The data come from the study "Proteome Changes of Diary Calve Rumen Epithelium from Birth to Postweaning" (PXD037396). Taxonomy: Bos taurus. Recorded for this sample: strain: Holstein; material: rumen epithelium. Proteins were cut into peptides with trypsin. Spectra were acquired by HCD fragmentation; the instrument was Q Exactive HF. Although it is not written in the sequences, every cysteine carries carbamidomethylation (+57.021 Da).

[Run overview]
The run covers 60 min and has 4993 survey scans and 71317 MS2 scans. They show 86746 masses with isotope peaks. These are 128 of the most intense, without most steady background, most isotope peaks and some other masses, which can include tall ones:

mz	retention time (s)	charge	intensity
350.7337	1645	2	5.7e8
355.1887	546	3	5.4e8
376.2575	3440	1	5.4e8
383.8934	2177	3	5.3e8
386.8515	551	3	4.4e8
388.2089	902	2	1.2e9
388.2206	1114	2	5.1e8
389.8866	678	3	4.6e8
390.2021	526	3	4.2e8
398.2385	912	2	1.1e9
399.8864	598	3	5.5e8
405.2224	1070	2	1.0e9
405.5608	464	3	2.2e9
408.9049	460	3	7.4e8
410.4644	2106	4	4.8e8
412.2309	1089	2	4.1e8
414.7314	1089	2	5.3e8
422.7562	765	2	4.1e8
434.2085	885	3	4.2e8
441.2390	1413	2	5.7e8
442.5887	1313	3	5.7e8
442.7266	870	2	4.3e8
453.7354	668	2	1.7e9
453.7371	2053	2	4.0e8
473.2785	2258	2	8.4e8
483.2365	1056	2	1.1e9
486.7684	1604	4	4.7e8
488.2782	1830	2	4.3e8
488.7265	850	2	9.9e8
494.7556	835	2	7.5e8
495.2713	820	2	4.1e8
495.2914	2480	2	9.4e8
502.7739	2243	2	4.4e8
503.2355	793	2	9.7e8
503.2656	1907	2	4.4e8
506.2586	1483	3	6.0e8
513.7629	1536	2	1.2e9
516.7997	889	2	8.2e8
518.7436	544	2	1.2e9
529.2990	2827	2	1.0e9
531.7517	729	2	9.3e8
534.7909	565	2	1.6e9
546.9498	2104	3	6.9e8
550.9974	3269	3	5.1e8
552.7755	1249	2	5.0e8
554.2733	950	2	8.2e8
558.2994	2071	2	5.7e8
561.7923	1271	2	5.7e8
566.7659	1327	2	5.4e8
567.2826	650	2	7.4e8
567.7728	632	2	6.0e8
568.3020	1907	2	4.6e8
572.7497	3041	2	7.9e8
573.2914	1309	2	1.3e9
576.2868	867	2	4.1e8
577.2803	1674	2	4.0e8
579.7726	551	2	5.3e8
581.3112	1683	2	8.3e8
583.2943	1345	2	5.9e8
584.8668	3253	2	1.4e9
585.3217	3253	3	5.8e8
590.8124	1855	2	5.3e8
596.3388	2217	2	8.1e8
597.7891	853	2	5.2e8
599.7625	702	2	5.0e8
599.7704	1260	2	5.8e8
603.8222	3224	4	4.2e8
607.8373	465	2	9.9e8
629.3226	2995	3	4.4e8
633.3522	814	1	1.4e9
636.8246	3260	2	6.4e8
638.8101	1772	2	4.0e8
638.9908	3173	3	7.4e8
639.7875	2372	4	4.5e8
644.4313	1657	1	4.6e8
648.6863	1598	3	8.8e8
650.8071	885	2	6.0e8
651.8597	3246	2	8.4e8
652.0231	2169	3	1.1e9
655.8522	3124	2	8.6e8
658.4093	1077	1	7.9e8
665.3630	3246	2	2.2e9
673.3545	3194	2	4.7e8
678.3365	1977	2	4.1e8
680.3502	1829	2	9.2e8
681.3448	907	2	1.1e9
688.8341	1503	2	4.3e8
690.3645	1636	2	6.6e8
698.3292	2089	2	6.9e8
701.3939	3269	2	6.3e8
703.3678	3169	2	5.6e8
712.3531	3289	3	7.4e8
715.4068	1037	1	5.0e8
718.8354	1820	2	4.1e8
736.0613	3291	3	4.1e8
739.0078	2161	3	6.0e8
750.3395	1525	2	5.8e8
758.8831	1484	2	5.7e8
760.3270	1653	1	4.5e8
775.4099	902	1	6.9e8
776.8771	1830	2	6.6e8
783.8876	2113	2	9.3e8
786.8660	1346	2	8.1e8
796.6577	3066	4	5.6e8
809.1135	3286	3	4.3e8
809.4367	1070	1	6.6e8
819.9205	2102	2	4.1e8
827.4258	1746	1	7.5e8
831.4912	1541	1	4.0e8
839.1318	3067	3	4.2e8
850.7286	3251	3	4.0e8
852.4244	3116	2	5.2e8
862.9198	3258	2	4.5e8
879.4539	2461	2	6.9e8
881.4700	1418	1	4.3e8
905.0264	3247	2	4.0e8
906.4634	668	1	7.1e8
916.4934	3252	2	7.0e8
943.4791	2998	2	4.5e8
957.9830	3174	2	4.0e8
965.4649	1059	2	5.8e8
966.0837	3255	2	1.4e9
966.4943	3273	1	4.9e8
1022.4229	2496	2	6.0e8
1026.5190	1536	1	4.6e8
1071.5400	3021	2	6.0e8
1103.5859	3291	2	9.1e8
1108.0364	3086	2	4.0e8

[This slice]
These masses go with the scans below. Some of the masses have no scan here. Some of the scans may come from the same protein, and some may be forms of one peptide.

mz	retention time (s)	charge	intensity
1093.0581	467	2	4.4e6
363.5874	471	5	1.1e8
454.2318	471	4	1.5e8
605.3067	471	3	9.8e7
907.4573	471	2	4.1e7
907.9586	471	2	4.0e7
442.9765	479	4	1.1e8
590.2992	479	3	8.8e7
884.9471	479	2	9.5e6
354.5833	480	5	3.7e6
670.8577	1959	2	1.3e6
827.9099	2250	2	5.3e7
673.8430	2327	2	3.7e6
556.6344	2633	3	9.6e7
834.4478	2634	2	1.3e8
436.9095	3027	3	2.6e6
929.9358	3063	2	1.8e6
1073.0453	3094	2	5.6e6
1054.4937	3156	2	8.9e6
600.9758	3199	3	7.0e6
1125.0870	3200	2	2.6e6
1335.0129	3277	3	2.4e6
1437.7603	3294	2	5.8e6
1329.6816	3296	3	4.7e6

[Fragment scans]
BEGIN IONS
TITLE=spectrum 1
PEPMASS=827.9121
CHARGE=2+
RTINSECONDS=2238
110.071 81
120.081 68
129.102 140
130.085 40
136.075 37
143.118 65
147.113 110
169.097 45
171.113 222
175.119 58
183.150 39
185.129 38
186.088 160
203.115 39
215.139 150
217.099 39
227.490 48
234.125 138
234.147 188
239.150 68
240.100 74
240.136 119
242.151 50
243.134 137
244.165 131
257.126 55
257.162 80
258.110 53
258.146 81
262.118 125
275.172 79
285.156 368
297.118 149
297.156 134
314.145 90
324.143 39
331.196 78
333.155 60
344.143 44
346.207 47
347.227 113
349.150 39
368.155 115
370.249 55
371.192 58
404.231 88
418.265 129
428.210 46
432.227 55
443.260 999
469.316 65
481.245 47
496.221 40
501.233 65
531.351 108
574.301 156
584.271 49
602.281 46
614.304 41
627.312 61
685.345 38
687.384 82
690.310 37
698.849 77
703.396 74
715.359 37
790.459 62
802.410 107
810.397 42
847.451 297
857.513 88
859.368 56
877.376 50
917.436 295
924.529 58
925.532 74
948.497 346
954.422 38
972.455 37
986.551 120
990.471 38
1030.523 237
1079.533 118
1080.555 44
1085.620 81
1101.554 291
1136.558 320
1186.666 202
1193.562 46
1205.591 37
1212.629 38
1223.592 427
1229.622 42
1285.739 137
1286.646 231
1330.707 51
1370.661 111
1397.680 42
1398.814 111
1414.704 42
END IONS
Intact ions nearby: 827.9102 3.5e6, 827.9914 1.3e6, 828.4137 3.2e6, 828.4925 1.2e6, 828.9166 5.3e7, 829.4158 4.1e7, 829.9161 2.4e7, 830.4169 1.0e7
Matches: {"VANFSGMTGSGDLAISK": "99%"}
Assignments: 147.113 (y1); 234.147 (y2); 347.227 (y3); 418.265 (y4); 531.351 (y5); 703.396 (y7); 847.451 (y9); 948.497 (y10); 1079.533 (y11); 1136.558 (y12); 1223.592 (y13); 1370.661 (y14); 171.113 (b2); 285.156 (b3); 432.227 (b4); 129.102 (y1-H2O); 130.085 (y1-NH3); 1205.591 (y13-H2O); 143.118 (a2); 257.162 (a3); 404.231 (a4); 333.155 (internal-ANF); 349.150 (internal-NFS); 120.081 (imm(F))

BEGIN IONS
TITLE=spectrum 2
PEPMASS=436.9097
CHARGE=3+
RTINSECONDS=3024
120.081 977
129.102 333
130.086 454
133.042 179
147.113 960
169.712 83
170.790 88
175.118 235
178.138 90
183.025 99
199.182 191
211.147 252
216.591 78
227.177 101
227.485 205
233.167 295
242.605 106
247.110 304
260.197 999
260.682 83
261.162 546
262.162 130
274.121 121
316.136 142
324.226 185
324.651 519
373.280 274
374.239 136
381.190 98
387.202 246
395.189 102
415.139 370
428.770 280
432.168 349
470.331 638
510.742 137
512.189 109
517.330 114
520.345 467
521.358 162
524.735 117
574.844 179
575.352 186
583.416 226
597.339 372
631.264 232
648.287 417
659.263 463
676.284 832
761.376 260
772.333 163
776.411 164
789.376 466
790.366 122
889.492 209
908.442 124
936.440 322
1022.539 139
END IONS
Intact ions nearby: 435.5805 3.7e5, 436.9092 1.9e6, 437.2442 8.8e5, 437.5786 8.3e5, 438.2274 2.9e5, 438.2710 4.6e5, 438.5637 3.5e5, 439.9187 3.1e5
Matches: {"CDRPFLFLIK": "99%"}
Assignments: 147.113 (y1); 260.197 (y2); 373.280 (y3); 520.345 (y4); 260.682 (y4 2+); 517.330 (y8 2+); 574.844 (y9 2+); 432.168 (b3); 676.284 (b5); 789.376 (b6); 395.189 (b6 2+); 936.440 (b7); 129.102 (y1-H2O); 130.086 (y1-NH3); 415.139 (b3-NH3); 512.189 (b4-NH3); 659.263 (b5-NH3); 772.333 (b6-NH3); 133.042 (a1); 761.376 (a6); 908.442 (a7); 199.182 (internal-LI-CO); 227.177 (internal-LI); 233.167 (internal-FL-CO); 261.162 (internal-FL); 120.081 (imm(F))

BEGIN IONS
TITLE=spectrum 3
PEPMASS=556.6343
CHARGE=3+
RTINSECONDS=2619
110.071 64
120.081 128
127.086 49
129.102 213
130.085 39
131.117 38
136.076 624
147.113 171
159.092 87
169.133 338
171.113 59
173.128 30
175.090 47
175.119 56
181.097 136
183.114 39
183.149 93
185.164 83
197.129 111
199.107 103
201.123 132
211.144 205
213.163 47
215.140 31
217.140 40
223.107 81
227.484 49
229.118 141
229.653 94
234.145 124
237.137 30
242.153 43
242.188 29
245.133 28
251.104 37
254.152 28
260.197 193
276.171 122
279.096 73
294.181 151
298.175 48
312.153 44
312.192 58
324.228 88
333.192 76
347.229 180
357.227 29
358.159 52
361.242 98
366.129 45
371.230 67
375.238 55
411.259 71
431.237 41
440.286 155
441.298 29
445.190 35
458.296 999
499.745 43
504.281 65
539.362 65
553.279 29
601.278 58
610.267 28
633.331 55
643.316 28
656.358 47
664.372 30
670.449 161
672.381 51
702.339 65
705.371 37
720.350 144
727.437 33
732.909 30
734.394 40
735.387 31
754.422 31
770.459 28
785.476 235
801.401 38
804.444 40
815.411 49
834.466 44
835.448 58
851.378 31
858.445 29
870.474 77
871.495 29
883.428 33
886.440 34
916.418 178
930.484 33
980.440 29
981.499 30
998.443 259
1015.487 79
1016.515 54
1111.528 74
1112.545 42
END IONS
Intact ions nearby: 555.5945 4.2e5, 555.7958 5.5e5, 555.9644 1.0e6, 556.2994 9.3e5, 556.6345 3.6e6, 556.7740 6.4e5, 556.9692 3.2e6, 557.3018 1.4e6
Matches: {"FKVEESYDLVPTLK": "99%"}
Assignments: 147.113 (y1); 260.197 (y2); 361.242 (y3); 458.296 (y4); 229.653 (y4 2+); 670.449 (y6); 785.476 (y7); 276.171 (b2); 375.238 (b3); 504.281 (b4); 633.331 (b5); 720.350 (b6); 883.428 (b7); 998.443 (b8); 1111.528 (b9); 129.102 (y1-H2O); 130.085 (y1-NH3); 440.286 (y4-H2O); 539.362 (y5-H2O); 357.227 (b3-H2O); 702.339 (b6-H2O); 980.440 (b8-H2O); 171.113 (internal-PT-CO); 181.097 (internal-PT-H2O); 199.107 (internal-PT); 201.123 (internal-VE-CO); 215.140 (internal-TL); 223.107 (internal-SY-CO); 229.118 (internal-VE); 251.104 (internal-SY); 279.096 (internal-YD); 294.181 (internal-PTL-H2O); 298.175 (internal-VPT); 312.192 (internal-PTL); 358.159 (internal-VEE); 366.129 (internal-SYD); 411.259 (internal-LVPT); 445.190 (internal-VEES); 120.081 (imm(F)); 136.076 (imm(Y))
Likely co-fragmented peptide: PVDFTGYWK [z=2] - 197.129 (b2); 312.153 (b3); 333.192 (y2); 553.279 (y4); 916.418 (y7); 1015.487 (y8)

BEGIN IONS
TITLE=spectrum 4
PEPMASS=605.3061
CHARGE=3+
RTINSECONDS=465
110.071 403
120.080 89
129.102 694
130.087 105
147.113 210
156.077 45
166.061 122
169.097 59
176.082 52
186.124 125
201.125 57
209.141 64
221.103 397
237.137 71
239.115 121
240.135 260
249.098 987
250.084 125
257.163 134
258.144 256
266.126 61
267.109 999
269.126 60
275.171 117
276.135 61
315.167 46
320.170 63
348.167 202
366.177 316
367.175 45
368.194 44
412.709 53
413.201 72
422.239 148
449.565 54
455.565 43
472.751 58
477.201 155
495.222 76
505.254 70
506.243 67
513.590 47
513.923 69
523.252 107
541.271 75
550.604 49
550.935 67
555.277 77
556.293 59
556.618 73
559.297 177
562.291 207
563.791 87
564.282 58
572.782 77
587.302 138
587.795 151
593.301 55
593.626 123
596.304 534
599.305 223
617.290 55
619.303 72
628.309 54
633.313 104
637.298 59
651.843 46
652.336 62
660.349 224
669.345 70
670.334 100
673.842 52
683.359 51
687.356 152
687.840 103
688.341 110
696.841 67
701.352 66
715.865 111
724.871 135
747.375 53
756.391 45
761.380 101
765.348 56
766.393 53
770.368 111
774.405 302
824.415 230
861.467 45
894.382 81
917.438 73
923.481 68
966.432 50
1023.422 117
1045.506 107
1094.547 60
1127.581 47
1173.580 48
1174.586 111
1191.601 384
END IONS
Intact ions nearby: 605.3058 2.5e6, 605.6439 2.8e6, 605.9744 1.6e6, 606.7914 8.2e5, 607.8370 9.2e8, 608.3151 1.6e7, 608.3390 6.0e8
Matches: {"EHVEKPGNVHQHFQK": "99%"}
Assignments: 147.113 (y1); 275.171 (y2); 422.239 (y3); 559.297 (y4); 687.356 (y5); 824.415 (y6); 412.709 (y6 2+); 923.481 (y7); 1094.547 (y9); 1191.601 (y10); 596.304 (y10 2+); 660.349 (y11 2+); 724.871 (y12 2+); 774.405 (y13 2+); 562.291 (y14 3+); 267.109 (b2); 366.177 (b3); 495.222 (b4); 564.282 (b10 2+); 628.309 (b11 2+); 696.841 (b12 2+); 770.368 (b13 2+); 129.102 (y1-H2O); 130.087 (y1-NH3); 258.144 (y2-NH3); 670.334 (y5-NH3); 587.795 (y10-NH3 2+); 651.843 (y11-NH3 2+); 715.865 (y12-H2O 2+); 249.098 (b2-H2O); 348.167 (b3-H2O); 555.277 (b10-H2O 2+); 619.303 (b11-H2O 2+); 687.840 (b12-H2O 2+); 239.115 (a2); 599.305 (prec-H2O 3+); 266.126 (internal-HQ); 269.126 (internal-PGN); 276.135 (internal-FQ); 368.194 (internal-PGNV); 505.254 (internal-PGNVH); 633.313 (internal-PGNVHQ); 110.071 (imm(H)); 120.080 (imm(F)); 688.341 (b12-H2O 2+ isotope)

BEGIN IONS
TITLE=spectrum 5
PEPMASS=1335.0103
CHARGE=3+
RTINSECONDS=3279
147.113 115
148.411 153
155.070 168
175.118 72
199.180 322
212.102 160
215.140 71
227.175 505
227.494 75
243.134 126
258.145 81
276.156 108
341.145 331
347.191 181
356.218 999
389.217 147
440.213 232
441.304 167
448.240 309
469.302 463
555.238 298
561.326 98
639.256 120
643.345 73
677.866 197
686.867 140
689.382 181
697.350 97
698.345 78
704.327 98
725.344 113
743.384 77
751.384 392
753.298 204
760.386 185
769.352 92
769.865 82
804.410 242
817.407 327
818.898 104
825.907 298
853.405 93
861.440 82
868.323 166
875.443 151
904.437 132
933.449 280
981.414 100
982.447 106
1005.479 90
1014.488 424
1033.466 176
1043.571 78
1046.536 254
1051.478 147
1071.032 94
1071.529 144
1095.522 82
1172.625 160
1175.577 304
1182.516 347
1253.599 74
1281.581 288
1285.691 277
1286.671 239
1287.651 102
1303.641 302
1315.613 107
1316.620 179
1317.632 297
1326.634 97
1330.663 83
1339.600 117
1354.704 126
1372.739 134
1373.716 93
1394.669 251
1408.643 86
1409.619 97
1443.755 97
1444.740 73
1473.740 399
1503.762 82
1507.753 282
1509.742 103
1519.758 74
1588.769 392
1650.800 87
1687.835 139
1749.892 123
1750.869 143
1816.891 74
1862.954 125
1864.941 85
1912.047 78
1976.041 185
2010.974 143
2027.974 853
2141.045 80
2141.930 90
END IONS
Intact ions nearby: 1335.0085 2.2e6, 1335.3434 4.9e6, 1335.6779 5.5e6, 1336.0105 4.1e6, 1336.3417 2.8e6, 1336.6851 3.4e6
Matches: {"ILEIPYKGEELSM[Oxidation]MVLLPNEVDGLQELEDQLTAEK": "85%", "ILEIPYKGEELSMM[Oxidation]VLLPNEVDGLQELEDQLTAEK": "10%"}
Localization is not certain.
Assignments (best match): 147.113 (y1); 276.156 (y2); 347.191 (y3); 448.240 (y4); 561.326 (y5); 689.382 (y6); 804.410 (y7); 933.449 (y8); 1046.536 (y9); 1175.577 (y10); 1303.641 (y11); 1473.740 (y13); 1588.769 (y14); 1687.835 (y15); 1816.891 (y16); 2027.974 (y18); 1014.488 (y18 2+); 2141.045 (y19); 1071.032 (y19 2+); 227.175 (b2); 356.218 (b3); 469.302 (b4); 1043.571 (b9); 1172.625 (b10); 1285.691 (b11); 1372.739 (b12); 686.867 (b12 2+); 1519.758 (b13); 760.386 (b13 2+); 1650.800 (b14); 825.907 (b14 2+); 1749.892 (b15); 875.443 (b15 2+); 1862.954 (b16); 1976.041 (b17); 258.145 (y2-H2O); 1005.479 (y18-H2O 2+); 677.866 (b12-H2O 2+); 751.384 (b13-H2O 2+); 1912.047 (b17-CH4SO); 199.180 (a2); 441.304 (a4); 212.102 (internal-PN); 215.140 (internal-LT); 243.134 (internal-LE); 341.145 (internal-PNE); 389.217 (internal-PYK); 440.213 (internal-PNEV); 555.238 (internal-PNEVD); 704.327 (internal-PYKGEE); 1071.529 (y19 2+ isotope)

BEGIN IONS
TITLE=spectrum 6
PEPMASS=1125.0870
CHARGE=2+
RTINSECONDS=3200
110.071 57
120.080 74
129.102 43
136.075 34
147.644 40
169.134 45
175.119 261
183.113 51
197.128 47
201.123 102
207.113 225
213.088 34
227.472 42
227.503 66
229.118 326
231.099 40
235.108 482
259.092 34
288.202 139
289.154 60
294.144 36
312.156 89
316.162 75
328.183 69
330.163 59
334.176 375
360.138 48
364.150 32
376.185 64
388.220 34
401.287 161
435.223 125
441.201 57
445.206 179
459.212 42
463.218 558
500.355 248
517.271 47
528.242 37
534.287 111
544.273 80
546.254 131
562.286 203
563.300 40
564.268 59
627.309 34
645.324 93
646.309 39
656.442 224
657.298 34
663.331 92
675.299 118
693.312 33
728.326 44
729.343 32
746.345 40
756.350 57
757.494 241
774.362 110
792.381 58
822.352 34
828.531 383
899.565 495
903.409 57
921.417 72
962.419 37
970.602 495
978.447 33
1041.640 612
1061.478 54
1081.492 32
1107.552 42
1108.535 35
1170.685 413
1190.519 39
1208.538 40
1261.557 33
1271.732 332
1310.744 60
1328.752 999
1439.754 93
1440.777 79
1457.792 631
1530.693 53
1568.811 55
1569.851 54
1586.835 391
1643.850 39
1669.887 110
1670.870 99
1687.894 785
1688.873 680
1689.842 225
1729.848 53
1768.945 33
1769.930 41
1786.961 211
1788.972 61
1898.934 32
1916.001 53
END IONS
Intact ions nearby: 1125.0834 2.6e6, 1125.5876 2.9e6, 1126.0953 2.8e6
Matches: {"SFVEVTEEGTEAAAATGVVIIR": "99%"}
Assignments: 175.119 (y1); 288.202 (y2); 401.287 (y3); 500.355 (y4); 656.442 (y6); 757.494 (y7); 828.531 (y8); 899.565 (y9); 970.602 (y10); 1041.640 (y11); 1170.685 (y12); 1271.732 (y13); 1328.752 (y14); 1457.792 (y15); 1586.835 (y16); 1687.894 (y17); 1786.961 (y18); 1916.001 (y19); 235.108 (b2); 334.176 (b3); 463.218 (b4); 562.286 (b5); 663.331 (b6); 792.381 (b7); 921.417 (b8); 978.447 (b9); 1208.538 (b11); 1310.744 (y14-H2O); 1440.777 (y15-NH3); 1568.811 (y16-H2O); 1669.887 (y17-H2O); 1670.870 (y17-NH3); 1768.945 (y18-H2O); 1769.930 (y18-NH3); 316.162 (b3-H2O); 445.206 (b4-H2O); 544.273 (b5-H2O); 645.324 (b6-H2O); 774.362 (b7-H2O); 903.409 (b8-H2O); 1061.478 (b10-H2O); 1190.519 (b11-H2O); 1261.557 (b12-H2O); 207.113 (a2); 435.223 (a4); 183.113 (internal-VT-H2O); 201.123 (internal-VT); 213.088 (internal-TE-H2O); 229.118 (internal-VE); 231.099 (internal-TE); 259.092 (internal-EE); 312.156 (internal-EVT-H2O); 330.163 (internal-EVT); 360.138 (internal-TEE); 376.185 (internal-FVE); 120.080 (imm(F))

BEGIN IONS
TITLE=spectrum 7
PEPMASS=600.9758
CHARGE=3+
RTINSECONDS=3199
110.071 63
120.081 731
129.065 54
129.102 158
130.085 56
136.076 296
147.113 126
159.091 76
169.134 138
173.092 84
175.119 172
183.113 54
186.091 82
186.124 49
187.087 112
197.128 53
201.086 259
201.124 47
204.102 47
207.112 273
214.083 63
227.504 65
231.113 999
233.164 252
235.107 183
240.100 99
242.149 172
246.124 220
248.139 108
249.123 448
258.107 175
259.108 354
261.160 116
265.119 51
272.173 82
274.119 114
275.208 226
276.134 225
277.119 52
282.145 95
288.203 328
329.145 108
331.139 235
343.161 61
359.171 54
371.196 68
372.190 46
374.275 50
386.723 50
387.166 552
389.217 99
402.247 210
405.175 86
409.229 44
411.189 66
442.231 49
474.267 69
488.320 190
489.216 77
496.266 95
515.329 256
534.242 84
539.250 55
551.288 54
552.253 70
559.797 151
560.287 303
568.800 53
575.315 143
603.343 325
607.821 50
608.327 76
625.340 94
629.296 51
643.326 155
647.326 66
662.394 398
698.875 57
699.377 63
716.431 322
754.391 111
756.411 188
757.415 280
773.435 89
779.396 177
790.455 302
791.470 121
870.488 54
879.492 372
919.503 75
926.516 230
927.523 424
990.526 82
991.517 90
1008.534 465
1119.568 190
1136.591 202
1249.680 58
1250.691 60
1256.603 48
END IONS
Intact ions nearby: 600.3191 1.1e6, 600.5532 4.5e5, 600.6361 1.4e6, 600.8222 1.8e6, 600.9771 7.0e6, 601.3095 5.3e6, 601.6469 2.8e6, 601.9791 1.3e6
Matches: {"EFQFLQEYLDNVKK": "99%"}
Assignments: 147.113 (y1); 275.208 (y2); 374.275 (y3); 488.320 (y4); 603.343 (y5); 716.431 (y6); 879.492 (y7); 1008.534 (y8); 1136.591 (y9); 568.800 (y9 2+); 1249.680 (y10); 625.340 (y10 2+); 698.875 (y11 2+); 277.119 (b2); 405.175 (b3); 552.253 (b4); 129.102 (y1-H2O); 130.085 (y1-NH3); 990.526 (y8-H2O); 991.517 (y8-NH3); 1119.568 (y9-NH3); 559.797 (y9-H2O 2+); 560.287 (y9-NH3 2+); 754.391 (y12-NH3 2+); 259.108 (b2-H2O); 387.166 (b3-H2O); 534.242 (b4-H2O); 647.326 (b5-H2O); 249.123 (a2); 329.145 (internal-DNV); 343.161 (internal-LDN); 389.217 (internal-QFL); 442.231 (internal-LDNV); 120.081 (imm(F)); 136.076 (imm(Y)); 699.377 (y11 2+ isotope); 1250.691 (y10 isotope)

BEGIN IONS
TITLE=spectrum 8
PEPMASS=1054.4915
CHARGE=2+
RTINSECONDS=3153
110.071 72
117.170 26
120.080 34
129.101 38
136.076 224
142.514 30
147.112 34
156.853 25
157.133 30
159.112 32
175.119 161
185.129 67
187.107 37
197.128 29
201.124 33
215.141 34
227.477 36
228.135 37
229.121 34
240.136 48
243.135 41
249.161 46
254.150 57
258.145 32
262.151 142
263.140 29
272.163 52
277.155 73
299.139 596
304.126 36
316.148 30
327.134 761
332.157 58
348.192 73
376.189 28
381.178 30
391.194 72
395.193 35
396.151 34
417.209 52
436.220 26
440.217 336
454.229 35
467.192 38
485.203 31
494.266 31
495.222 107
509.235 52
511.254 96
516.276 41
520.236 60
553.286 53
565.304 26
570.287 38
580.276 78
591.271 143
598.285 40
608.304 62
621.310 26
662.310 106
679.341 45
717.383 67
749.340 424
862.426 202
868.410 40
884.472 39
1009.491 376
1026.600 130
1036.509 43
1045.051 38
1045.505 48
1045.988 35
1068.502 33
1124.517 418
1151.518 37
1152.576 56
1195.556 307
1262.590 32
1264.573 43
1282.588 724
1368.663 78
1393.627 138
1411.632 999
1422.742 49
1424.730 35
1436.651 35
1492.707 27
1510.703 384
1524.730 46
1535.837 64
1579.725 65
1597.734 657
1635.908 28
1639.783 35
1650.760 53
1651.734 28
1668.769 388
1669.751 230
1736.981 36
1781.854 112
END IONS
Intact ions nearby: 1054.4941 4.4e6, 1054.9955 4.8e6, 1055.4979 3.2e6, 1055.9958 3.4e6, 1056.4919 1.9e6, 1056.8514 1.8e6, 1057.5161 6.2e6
Matches: {"YYLASVESADFISAAEESR": "99%"}
Assignments: 175.119 (y1); 262.151 (y2); 391.194 (y3); 520.236 (y4); 591.271 (y5); 662.310 (y6); 749.340 (y7); 862.426 (y8); 1009.491 (y9); 1124.517 (y10); 1195.556 (y11); 1282.588 (y12); 1411.632 (y13); 1510.703 (y14); 1597.734 (y15); 1668.769 (y16); 1781.854 (y17); 327.134 (b2); 440.217 (b3); 511.254 (b4); 598.285 (b5); 1264.573 (y12-H2O); 1393.627 (y13-H2O); 1579.725 (y15-H2O); 1650.760 (y16-H2O); 1651.734 (y16-NH3); 580.276 (b5-H2O); 679.341 (b6-H2O); 299.139 (a2); 1045.988 (prec-NH3 2+); 157.133 (internal-LA-CO); 159.112 (internal-SV-CO); 185.129 (internal-LA); 187.107 (internal-SV); 201.124 (internal-IS); 240.136 (internal-ASV-H2O); 249.161 (internal-YL-CO); 258.145 (internal-ASV); 277.155 (internal-YL); 316.148 (internal-SVE); 348.192 (internal-YLA); 376.189 (internal-DFI); 120.080 (imm(F)); 136.076 (imm(Y))

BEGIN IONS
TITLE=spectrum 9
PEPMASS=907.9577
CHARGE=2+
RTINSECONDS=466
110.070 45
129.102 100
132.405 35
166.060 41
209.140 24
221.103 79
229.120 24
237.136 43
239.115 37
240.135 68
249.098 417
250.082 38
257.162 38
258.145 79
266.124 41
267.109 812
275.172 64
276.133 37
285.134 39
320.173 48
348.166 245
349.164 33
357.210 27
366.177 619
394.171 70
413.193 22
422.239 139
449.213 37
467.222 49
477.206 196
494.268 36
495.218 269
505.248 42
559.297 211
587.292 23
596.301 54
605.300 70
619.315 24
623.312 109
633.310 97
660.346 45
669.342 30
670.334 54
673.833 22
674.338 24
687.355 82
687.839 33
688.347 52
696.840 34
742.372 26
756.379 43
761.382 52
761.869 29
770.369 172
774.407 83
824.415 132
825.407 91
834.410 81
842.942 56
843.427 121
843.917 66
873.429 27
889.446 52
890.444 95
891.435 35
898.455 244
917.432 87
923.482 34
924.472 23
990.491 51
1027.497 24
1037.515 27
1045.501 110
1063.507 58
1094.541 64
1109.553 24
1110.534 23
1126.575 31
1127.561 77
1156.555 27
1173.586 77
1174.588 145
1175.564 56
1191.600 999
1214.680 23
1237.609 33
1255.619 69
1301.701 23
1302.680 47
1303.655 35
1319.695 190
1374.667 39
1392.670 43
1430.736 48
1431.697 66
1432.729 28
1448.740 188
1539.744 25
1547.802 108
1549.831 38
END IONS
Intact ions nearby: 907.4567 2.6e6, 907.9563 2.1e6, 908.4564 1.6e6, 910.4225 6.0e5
Matches: {"EHVEKPGNVHQHFQK via the M+1 peak": "99%"}
Assignments: 275.172 (y2); 422.239 (y3); 559.297 (y4); 687.355 (y5); 824.415 (y6); 923.482 (y7); 1037.515 (y8); 1094.541 (y9); 1191.600 (y10); 596.301 (y10 2+); 1319.695 (y11); 660.346 (y11 2+); 1448.740 (y12); 1547.802 (y13); 774.407 (y13 2+); 842.942 (y14 2+); 267.109 (b2); 366.177 (b3); 495.218 (b4); 623.312 (b5); 891.435 (b8); 990.491 (b9); 1127.561 (b10); 1255.619 (b11); 1392.670 (b12); 696.840 (b12 2+); 1539.744 (b13); 770.369 (b13 2+); 834.410 (b14 2+); 129.102 (y1-H2O); 257.162 (y2-H2O); 258.145 (y2-NH3); 670.334 (y5-NH3); 1174.588 (y10-NH3); 1302.680 (y11-NH3); 1430.736 (y12-H2O); 1431.697 (y12-NH3); 249.098 (b2-H2O); 348.166 (b3-H2O); 477.206 (b4-H2O); 605.300 (b5-H2O); 873.429 (b8-H2O); 1109.553 (b10-H2O); 1110.534 (b10-NH3); 1237.609 (b11-H2O); 619.315 (b11-H2O 2+); 1374.667 (b12-H2O); 687.839 (b12-H2O 2+); 761.382 (b13-H2O 2+); 761.869 (b13-NH3 2+); 825.407 (b14-H2O 2+); 239.115 (a2); 467.222 (a4); 898.455 (prec-H2O 2+); 209.140 (internal-HV-CO); 229.120 (internal-VE); 237.136 (internal-HV); 266.124 (internal-HQ); 276.133 (internal-FQ); 285.134 (internal-HF); 357.210 (internal-VEK); 413.193 (internal-QHF); 494.268 (internal-HVEK); 505.248 (internal-PGNVH); 633.310 (internal-PGNVHQ); 110.070 (imm(H)); 688.347 (b12-H2O 2+ isotope)

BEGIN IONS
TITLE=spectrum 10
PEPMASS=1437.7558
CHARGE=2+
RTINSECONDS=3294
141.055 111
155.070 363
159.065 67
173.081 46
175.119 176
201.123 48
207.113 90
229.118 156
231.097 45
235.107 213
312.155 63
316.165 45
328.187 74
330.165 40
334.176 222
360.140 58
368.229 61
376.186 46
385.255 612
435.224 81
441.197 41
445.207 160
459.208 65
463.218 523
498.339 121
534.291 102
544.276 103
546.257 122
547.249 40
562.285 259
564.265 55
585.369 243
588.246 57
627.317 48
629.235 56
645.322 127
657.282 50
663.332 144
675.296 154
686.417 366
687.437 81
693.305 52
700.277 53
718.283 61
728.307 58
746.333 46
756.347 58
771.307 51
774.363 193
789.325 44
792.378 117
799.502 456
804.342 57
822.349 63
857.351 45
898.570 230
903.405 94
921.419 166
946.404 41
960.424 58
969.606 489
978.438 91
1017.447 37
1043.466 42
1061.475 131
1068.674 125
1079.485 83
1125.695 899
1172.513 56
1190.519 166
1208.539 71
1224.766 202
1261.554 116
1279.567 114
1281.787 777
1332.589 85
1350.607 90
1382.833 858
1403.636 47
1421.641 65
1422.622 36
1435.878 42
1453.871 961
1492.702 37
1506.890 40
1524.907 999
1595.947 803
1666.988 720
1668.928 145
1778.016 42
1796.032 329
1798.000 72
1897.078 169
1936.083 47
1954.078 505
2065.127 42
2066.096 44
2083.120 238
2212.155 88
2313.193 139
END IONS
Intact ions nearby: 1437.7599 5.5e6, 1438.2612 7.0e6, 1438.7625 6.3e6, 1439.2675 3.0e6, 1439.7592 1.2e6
Matches: {"SFVEVTEEGTEAAAATGVGVAVITSLPIR": "50%", "SFVEVTEEGTEAAAATGVGVAVLTSLPIR": "50%"}
The I/L forms fit the peaks equally well.
Assignments (best match): 175.119 (y1); 385.255 (y3); 498.339 (y4); 585.369 (y5); 686.417 (y6); 799.502 (y7); 898.570 (y8); 969.606 (y9); 1068.674 (y10); 1125.695 (y11); 1224.766 (y12); 1281.787 (y13); 1382.833 (y14); 1453.871 (y15); 1524.907 (y16); 1595.947 (y17); 1666.988 (y18); 1796.032 (y19); 1897.078 (y20); 1954.078 (y21); 2083.120 (y22); 235.107 (b2); 334.176 (b3); 463.218 (b4); 562.285 (b5); 663.332 (b6); 792.378 (b7); 921.419 (b8); 978.438 (b9); 1079.485 (b10); 1208.539 (b11); 1279.567 (b12); 1350.607 (b13); 1421.641 (b14); 368.229 (y3-NH3); 1506.890 (y16-H2O); 1778.016 (y19-H2O); 1936.083 (y21-H2O); 2065.127 (y22-H2O); 2066.096 (y22-NH3); 316.165 (b3-H2O); 445.207 (b4-H2O); 544.276 (b5-H2O); 645.322 (b6-H2O); 774.363 (b7-H2O); 903.405 (b8-H2O); 960.424 (b9-H2O); 1061.475 (b10-H2O); 1190.519 (b11-H2O); 1261.554 (b12-H2O); 1332.589 (b13-H2O); 1403.636 (b14-H2O); 207.113 (a2); 435.224 (a4); 534.291 (a5); 201.123 (internal-VT); 229.118 (internal-VE); 231.097 (internal-TE); 312.155 (internal-EVT-H2O); 328.187 (internal-VEV); 330.165 (internal-EVT); 360.140 (internal-TEE); 376.186 (internal-FVE); 459.208 (internal-EVTE)

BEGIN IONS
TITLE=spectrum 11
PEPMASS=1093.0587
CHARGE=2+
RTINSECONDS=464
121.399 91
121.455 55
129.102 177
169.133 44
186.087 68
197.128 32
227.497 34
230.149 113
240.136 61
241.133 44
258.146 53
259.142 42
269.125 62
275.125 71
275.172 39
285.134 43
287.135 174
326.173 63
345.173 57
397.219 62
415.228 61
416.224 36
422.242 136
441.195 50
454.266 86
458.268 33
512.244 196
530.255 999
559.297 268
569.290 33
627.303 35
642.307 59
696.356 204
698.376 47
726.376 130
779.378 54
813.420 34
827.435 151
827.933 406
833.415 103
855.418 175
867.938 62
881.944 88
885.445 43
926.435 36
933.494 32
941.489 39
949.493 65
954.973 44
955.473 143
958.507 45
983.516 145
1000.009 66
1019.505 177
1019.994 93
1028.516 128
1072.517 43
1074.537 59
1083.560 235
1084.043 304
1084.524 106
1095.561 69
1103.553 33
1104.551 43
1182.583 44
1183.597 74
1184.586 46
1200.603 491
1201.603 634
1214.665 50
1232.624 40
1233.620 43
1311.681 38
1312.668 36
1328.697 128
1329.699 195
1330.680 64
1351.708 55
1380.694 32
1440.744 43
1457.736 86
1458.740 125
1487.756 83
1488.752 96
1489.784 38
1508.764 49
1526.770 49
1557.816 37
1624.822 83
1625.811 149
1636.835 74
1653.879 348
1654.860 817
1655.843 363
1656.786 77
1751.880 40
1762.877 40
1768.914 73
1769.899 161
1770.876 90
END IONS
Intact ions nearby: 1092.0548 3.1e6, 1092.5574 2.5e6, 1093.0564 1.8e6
Matches: {"GGATKDPVEKPGN[Deamidated]VHHHFQK via the M+1 peak": "65%", "GGATKDPVEKPGNVHHHFQK via the M+2 peak": "25%"}
Deamidation and a 13C precursor both add about 1 Da.
Assignments (best match): 275.172 (y2); 422.242 (y3); 559.297 (y4); 696.356 (y5); 833.415 (y6); 1104.551 (y9); 1201.603 (y10); 1329.699 (y11); 1458.740 (y12); 1557.816 (y13); 1654.860 (y14); 827.933 (y14 2+); 1769.899 (y15); 885.445 (y15 2+); 949.493 (y16 2+); 1000.009 (y17 2+); 186.087 (b3); 287.135 (b4); 415.228 (b5); 530.255 (b6); 627.303 (b7); 726.376 (b8); 855.418 (b9); 983.516 (b10); 569.290 (b12 2+); 1351.708 (b14); 1488.752 (b15); 1625.811 (b16); 813.420 (b16 2+); 1762.877 (b17); 881.944 (b17 2+); 955.473 (b18 2+); 1019.505 (b19 2+); 129.102 (y1-H2O); 258.146 (y2-NH3); 1312.668 (y11-NH3); 1636.835 (y14-H2O); 1751.880 (y15-H2O); 269.125 (b4-H2O); 397.219 (b5-H2O); 512.244 (b6-H2O); 259.142 (a4); 827.435 (a9); 1083.560 (prec-H2O 2+); 1084.043 (prec-NH3 2+); 169.133 (internal-PV-CO); 197.128 (internal-PV); 230.149 (internal-TK); 275.125 (internal-HH); 285.134 (internal-HF); 326.173 (internal-PVE); 454.266 (internal-PVEK)

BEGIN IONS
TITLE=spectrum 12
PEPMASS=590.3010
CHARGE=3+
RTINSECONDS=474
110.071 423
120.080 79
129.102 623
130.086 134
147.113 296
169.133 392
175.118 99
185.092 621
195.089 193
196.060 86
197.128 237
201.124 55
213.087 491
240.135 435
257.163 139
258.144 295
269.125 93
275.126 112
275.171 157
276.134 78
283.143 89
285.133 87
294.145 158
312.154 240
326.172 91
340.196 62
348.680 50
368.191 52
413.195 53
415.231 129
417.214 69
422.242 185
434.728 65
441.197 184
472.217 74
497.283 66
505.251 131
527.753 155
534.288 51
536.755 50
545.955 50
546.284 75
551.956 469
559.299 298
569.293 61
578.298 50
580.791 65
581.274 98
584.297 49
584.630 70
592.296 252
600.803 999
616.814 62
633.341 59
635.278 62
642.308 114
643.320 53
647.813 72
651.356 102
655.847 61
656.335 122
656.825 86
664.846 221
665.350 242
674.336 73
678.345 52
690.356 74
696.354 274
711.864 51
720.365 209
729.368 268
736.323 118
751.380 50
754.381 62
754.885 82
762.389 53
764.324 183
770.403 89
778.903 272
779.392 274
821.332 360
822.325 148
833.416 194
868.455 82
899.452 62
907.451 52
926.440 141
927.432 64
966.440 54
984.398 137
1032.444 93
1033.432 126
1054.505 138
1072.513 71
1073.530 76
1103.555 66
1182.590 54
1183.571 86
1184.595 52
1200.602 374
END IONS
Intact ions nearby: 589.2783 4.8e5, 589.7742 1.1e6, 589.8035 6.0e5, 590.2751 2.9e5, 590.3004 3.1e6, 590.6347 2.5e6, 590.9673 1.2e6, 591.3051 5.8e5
Matches: {"DPVEKPGNVHHHFQK": "99%"}
Assignments: 147.113 (y1); 275.171 (y2); 422.242 (y3); 559.299 (y4); 696.354 (y5); 348.680 (y5 2+); 833.416 (y6); 417.214 (y6 2+); 1103.555 (y9); 1200.602 (y10); 600.803 (y10 2+); 664.846 (y11 2+); 729.368 (y12 2+); 778.903 (y13 2+); 551.956 (y14 3+); 213.087 (b2); 312.154 (b3); 441.197 (b4); 569.293 (b5); 1073.530 (b10); 674.336 (b12 2+); 129.102 (y1-H2O); 130.086 (y1-NH3); 258.144 (y2-NH3); 1183.571 (y10-NH3); 592.296 (y10-NH3 2+); 656.335 (y11-NH3 2+); 720.365 (y12-H2O 2+); 770.403 (y13-NH3 2+); 294.145 (b3-H2O); 185.092 (a2); 584.297 (prec-H2O 3+); 584.630 (prec-NH3 3+); 169.133 (internal-PV-CO); 197.128 (internal-PV); 269.125 (internal-PGN); 275.126 (internal-HH); 276.134 (internal-FQ); 285.133 (internal-HF); 326.172 (internal-PVE); 368.191 (internal-PGNV); 413.195 (internal-HFQ); 505.251 (internal-PGNVH); 642.308 (internal-PGNVHH); 110.071 (imm(H)); 120.080 (imm(F)); 665.350 (y11 2+ isotope)

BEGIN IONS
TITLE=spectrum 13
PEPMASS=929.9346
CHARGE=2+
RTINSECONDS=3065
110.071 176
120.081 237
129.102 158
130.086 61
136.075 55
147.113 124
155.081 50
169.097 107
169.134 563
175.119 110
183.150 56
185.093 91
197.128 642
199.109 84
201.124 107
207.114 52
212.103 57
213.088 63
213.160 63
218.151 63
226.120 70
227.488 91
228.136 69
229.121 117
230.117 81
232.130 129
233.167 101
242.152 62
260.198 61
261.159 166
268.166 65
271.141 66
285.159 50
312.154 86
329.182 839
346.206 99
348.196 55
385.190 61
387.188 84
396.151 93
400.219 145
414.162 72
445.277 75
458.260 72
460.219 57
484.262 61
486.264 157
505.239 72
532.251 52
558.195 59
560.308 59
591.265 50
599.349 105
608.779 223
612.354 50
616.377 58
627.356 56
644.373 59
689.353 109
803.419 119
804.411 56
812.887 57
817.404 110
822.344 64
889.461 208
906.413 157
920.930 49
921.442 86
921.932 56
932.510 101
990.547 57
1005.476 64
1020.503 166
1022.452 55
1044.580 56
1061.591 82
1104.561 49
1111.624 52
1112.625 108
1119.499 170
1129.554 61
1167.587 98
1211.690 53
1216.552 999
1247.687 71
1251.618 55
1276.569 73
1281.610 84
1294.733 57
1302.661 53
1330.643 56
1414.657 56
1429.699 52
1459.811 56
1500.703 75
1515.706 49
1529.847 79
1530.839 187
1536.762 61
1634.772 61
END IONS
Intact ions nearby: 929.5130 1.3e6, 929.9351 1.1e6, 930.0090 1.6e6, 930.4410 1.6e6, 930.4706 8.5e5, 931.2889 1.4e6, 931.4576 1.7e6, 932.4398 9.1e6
Matches: {"QTNSFNFMSLEDVQAK": "99%"}
Assignments: 147.113 (y1); 218.151 (y2); 346.206 (y3); 445.277 (y4); 560.308 (y5); 689.353 (y6); 889.461 (y8); 1020.503 (y9); 1167.587 (y10); 1281.610 (y11); 1515.706 (y13); 230.117 (b2); 129.102 (y1-H2O); 130.086 (y1-NH3); 201.124 (y2-NH3); 329.182 (y3-NH3); 212.103 (b2-H2O); 213.088 (b2-NH3); 414.162 (b4-NH3); 822.344 (b7-NH3); 920.930 (prec-H2O 2+); 120.081 (imm(F))
Likely co-fragmented peptide: LFVGNLPPDITEEEMR [z=2] - 175.119 (y1); 261.159 (b2); 644.373 (b6); 1022.452 (y8); 1119.499 (y9); 1216.552 (y10); 1500.703 (y13)

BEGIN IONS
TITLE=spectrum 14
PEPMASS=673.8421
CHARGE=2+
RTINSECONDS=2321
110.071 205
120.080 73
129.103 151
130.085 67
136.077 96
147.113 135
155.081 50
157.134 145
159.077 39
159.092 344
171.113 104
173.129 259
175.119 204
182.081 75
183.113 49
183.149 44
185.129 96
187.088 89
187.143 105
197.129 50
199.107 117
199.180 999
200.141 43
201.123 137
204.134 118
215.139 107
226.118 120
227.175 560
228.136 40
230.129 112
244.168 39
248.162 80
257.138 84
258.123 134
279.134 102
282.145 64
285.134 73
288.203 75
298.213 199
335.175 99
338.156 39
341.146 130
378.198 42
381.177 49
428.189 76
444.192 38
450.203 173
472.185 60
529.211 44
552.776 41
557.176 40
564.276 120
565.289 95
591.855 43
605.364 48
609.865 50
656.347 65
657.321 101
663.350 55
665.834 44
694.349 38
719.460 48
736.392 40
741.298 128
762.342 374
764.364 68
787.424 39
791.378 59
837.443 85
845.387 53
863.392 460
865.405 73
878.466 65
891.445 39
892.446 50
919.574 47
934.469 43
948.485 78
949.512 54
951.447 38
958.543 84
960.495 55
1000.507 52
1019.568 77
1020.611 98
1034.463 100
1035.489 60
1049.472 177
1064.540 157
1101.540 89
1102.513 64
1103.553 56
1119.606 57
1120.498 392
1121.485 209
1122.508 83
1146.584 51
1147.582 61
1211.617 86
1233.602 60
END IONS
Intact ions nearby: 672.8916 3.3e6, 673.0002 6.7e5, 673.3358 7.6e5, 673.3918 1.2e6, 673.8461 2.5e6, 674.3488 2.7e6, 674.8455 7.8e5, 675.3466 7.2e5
Matches: {"LIAWTSPQN[Deamidated]MGK": "98%"}
Assignments: 147.113 (y1); 204.134 (y2); 335.175 (y3); 450.203 (y4); 338.156 (y6 2+); 762.342 (y7); 863.392 (y8); 1049.472 (y9); 1120.498 (y10); 1233.602 (y11); 227.175 (b2); 298.213 (b3); 129.103 (y1-H2O); 130.085 (y1-NH3); 845.387 (y8-H2O); 199.180 (a2); 341.146 (internal-PQN[Deamidated]); 472.185 (internal-PQN[Deamidated]M); 529.211 (internal-PQN[Deamidated]MG); 159.092 (imm(W))

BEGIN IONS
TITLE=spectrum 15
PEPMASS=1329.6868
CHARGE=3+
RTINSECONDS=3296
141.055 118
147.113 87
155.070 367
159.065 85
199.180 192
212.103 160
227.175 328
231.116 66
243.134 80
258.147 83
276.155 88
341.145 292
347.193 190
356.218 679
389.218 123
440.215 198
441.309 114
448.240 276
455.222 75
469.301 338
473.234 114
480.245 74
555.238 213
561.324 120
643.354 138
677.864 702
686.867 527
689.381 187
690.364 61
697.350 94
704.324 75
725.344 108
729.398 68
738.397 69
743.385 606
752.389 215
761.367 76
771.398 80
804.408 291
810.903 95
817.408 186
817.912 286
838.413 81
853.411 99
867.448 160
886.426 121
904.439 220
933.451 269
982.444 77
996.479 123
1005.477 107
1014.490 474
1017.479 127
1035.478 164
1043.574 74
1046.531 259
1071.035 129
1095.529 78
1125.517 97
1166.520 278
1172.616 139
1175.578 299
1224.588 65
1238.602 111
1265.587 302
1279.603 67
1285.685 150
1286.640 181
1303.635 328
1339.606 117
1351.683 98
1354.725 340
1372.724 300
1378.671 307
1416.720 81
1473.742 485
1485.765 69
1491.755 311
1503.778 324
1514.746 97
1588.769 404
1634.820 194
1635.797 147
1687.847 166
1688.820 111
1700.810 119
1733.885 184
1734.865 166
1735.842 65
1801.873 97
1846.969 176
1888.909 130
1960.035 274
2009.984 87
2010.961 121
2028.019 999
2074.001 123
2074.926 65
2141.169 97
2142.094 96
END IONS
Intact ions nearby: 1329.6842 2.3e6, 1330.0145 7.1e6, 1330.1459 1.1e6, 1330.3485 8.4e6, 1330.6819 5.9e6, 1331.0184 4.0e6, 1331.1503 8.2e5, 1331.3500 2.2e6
Against scan 5, the neutral mass is about 15.97 Da lighter. The peaks in common include that scan's y9, y10, y11, y13, y14, y15, y18 2+ and y19 2+. Shifted by that mass, divided by the ion's charge: scan 5's b13 to 1503.778, b13 2+ to 752.389, b14 to 1634.820, b14 2+ to 817.912, b15 to 1733.885.
Matches: {"ILEIPYKGEELSMMVLLPNEVDGLQELEDQLTAEK": "99%"}
Assignments: 147.113 (y1); 276.155 (y2); 347.193 (y3); 448.240 (y4); 561.324 (y5); 689.381 (y6); 804.408 (y7); 933.451 (y8); 1046.531 (y9); 1175.578 (y10); 1303.635 (y11); 1416.720 (y12); 1473.742 (y13); 1588.769 (y14); 1687.847 (y15); 1014.490 (y18 2+); 1071.035 (y19 2+); 227.175 (b2); 356.218 (b3); 469.301 (b4); 1043.574 (b9); 1172.616 (b10); 643.354 (b11 2+); 1372.724 (b12); 686.867 (b12 2+); 1503.778 (b13); 752.389 (b13 2+); 1634.820 (b14); 817.912 (b14 2+); 1733.885 (b15); 867.448 (b15 2+); 1846.969 (b16); 1960.035 (b17); 258.147 (y2-H2O); 2010.961 (y18-NH3); 1005.477 (y18-H2O 2+); 1354.725 (b12-H2O); 677.864 (b12-H2O 2+); 1485.765 (b13-H2O); 743.385 (b13-H2O 2+); 199.180 (a2); 441.309 (a4); 212.103 (internal-PN); 231.116 (internal-MV); 243.134 (internal-LE); 341.145 (internal-PNE); 389.218 (internal-PYK); 440.215 (internal-PNEV); 555.238 (internal-PNEVD); 704.324 (internal-PYKGEE)

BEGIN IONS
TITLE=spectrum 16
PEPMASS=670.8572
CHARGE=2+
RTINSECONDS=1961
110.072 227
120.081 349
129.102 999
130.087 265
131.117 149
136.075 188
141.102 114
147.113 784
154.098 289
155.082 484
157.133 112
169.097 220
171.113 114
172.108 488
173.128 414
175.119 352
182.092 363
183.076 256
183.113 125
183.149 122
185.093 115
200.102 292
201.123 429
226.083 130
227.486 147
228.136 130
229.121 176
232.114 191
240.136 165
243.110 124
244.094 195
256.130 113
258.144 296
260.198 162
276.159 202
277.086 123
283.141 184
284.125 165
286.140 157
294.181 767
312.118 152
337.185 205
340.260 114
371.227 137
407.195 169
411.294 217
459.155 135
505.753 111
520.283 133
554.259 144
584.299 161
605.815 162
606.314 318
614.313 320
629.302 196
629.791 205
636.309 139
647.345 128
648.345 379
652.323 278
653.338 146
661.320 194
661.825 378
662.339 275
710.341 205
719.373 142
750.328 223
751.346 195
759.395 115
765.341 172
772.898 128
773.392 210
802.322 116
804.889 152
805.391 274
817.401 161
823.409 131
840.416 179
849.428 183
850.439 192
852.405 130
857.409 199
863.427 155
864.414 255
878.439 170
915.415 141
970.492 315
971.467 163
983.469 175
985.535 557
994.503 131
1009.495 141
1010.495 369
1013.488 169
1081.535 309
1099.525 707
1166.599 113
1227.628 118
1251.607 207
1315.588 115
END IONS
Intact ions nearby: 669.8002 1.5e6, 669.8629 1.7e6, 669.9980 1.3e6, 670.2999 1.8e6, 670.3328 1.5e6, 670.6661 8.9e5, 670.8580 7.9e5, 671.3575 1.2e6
Matches: {"IKELFPEDSLK and a sodium ion in place of a proton (+21.982 Da), position not fixed by the fragments": "90%"}
Assignments: 147.113 (y1); 260.198 (y2); 710.341 (y6); 857.409 (y7); 970.492 (y8); 1099.525 (y9); 1227.628 (y10); 614.313 (y10 2+); 371.227 (b3); 994.503 (b8); 1081.535 (b9); 129.102 (y1-H2O); 130.087 (y1-NH3); 605.815 (y10-NH3 2+); 662.339 (prec-NH3 2+); 120.081 (imm(F))

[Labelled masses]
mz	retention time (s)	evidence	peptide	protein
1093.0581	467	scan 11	GGATKDPVEKPGN[Deamidated]VHHHFQK via the M+1 peak (uncertain)	a variant or close relative of Serpin domain-containing protein (A0A3Q1ML33)
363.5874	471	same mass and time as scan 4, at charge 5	EHVEKPGNVHQHFQK	a variant or close relative of Serpin domain-containing protein (A0A3Q1ML33)
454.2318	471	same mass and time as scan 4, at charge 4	EHVEKPGNVHQHFQK	a variant or close relative of Serpin domain-containing protein (A0A3Q1ML33)
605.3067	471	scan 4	EHVEKPGNVHQHFQK	a variant or close relative of Serpin domain-containing protein (A0A3Q1ML33)
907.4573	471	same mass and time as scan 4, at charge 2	EHVEKPGNVHQHFQK	a variant or close relative of Serpin domain-containing protein (A0A3Q1ML33)
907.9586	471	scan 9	EHVEKPGNVHQHFQK via the M+1 peak	a variant or close relative of Serpin domain-containing protein (A0A3Q1ML33)
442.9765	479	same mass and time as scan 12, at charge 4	DPVEKPGNVHHHFQK	a variant or close relative of Serpin domain-containing protein (A0A3Q1ML33)
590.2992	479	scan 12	DPVEKPGNVHHHFQK	a variant or close relative of Serpin domain-containing protein (A0A3Q1ML33)
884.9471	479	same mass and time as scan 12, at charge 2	DPVEKPGNVHHHFQK	a variant or close relative of Serpin domain-containing protein (A0A3Q1ML33)
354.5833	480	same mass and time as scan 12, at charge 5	DPVEKPGNVHHHFQK	a variant or close relative of Serpin domain-containing protein (A0A3Q1ML33)
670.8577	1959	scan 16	IKELFPEDSLK, carrying a sodium ion in place of a proton (+21.982 Da) at an undetermined site	a variant or close relative of Serpin domain-containing protein (A0A3Q1ML33)
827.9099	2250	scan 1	VANFSGMTGSGDLAISK	a variant or close relative of Serpin domain-containing protein (A0A3Q1ML33)
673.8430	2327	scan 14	LIAWTSPQN[Deamidated]MGK	a variant or close relative of Serpin domain-containing protein (A0A3Q1ML33)
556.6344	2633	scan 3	FKVEESYDLVPTLK	a variant or close relative of Serpin domain-containing protein (A0A3Q1ML33)
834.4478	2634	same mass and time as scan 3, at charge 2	FKVEESYDLVPTLK	a variant or close relative of Serpin domain-containing protein (A0A3Q1ML33)
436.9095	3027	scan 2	CDRPFLFLIK	a variant or close relative of Serpin domain-containing protein (A0A3Q1ML33)
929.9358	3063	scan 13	QTNSFNFMSLEDVQAK	a variant or close relative of Serpin domain-containing protein (A0A3Q1ML33)
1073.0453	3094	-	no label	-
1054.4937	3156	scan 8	YYLASVESADFISAAEESR	a variant or close relative of Serpin domain-containing protein (A0A3Q1ML33)
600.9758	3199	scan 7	EFQFLQEYLDNVKK	a variant or close relative of Serpin domain-containing protein (A0A3Q1ML33)
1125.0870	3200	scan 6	SFVEVTEEGTEAAAATGVVIIR	a variant or close relative of Serpin domain-containing protein (A0A3Q1ML33)
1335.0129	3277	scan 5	ILEIPYKGEELSM[Oxidation]MVLLPNEVDGLQELEDQLTAEK (site uncertain)	a variant or close relative of Serpin domain-containing protein (A0A3Q1ML33)
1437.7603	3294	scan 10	SFVEVTEEGTEAAAATGVGVAVITSLPIR (I or L uncertain)	a variant or close relative of Serpin domain-containing protein (A0A3Q1ML33)
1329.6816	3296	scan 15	ILEIPYKGEELSMMVLLPNEVDGLQELEDQLTAEK	a variant or close relative of Serpin domain-containing protein (A0A3Q1ML33)

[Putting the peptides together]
- Scans 1, 2, 3, 4, 5, 6, 7, 8, 9, 10, 11, 12, 13, 14, 15 and 16: 14 peptides of Serpin domain-containing protein (LOC519132, A0A3Q1ML33) or of its close relatives.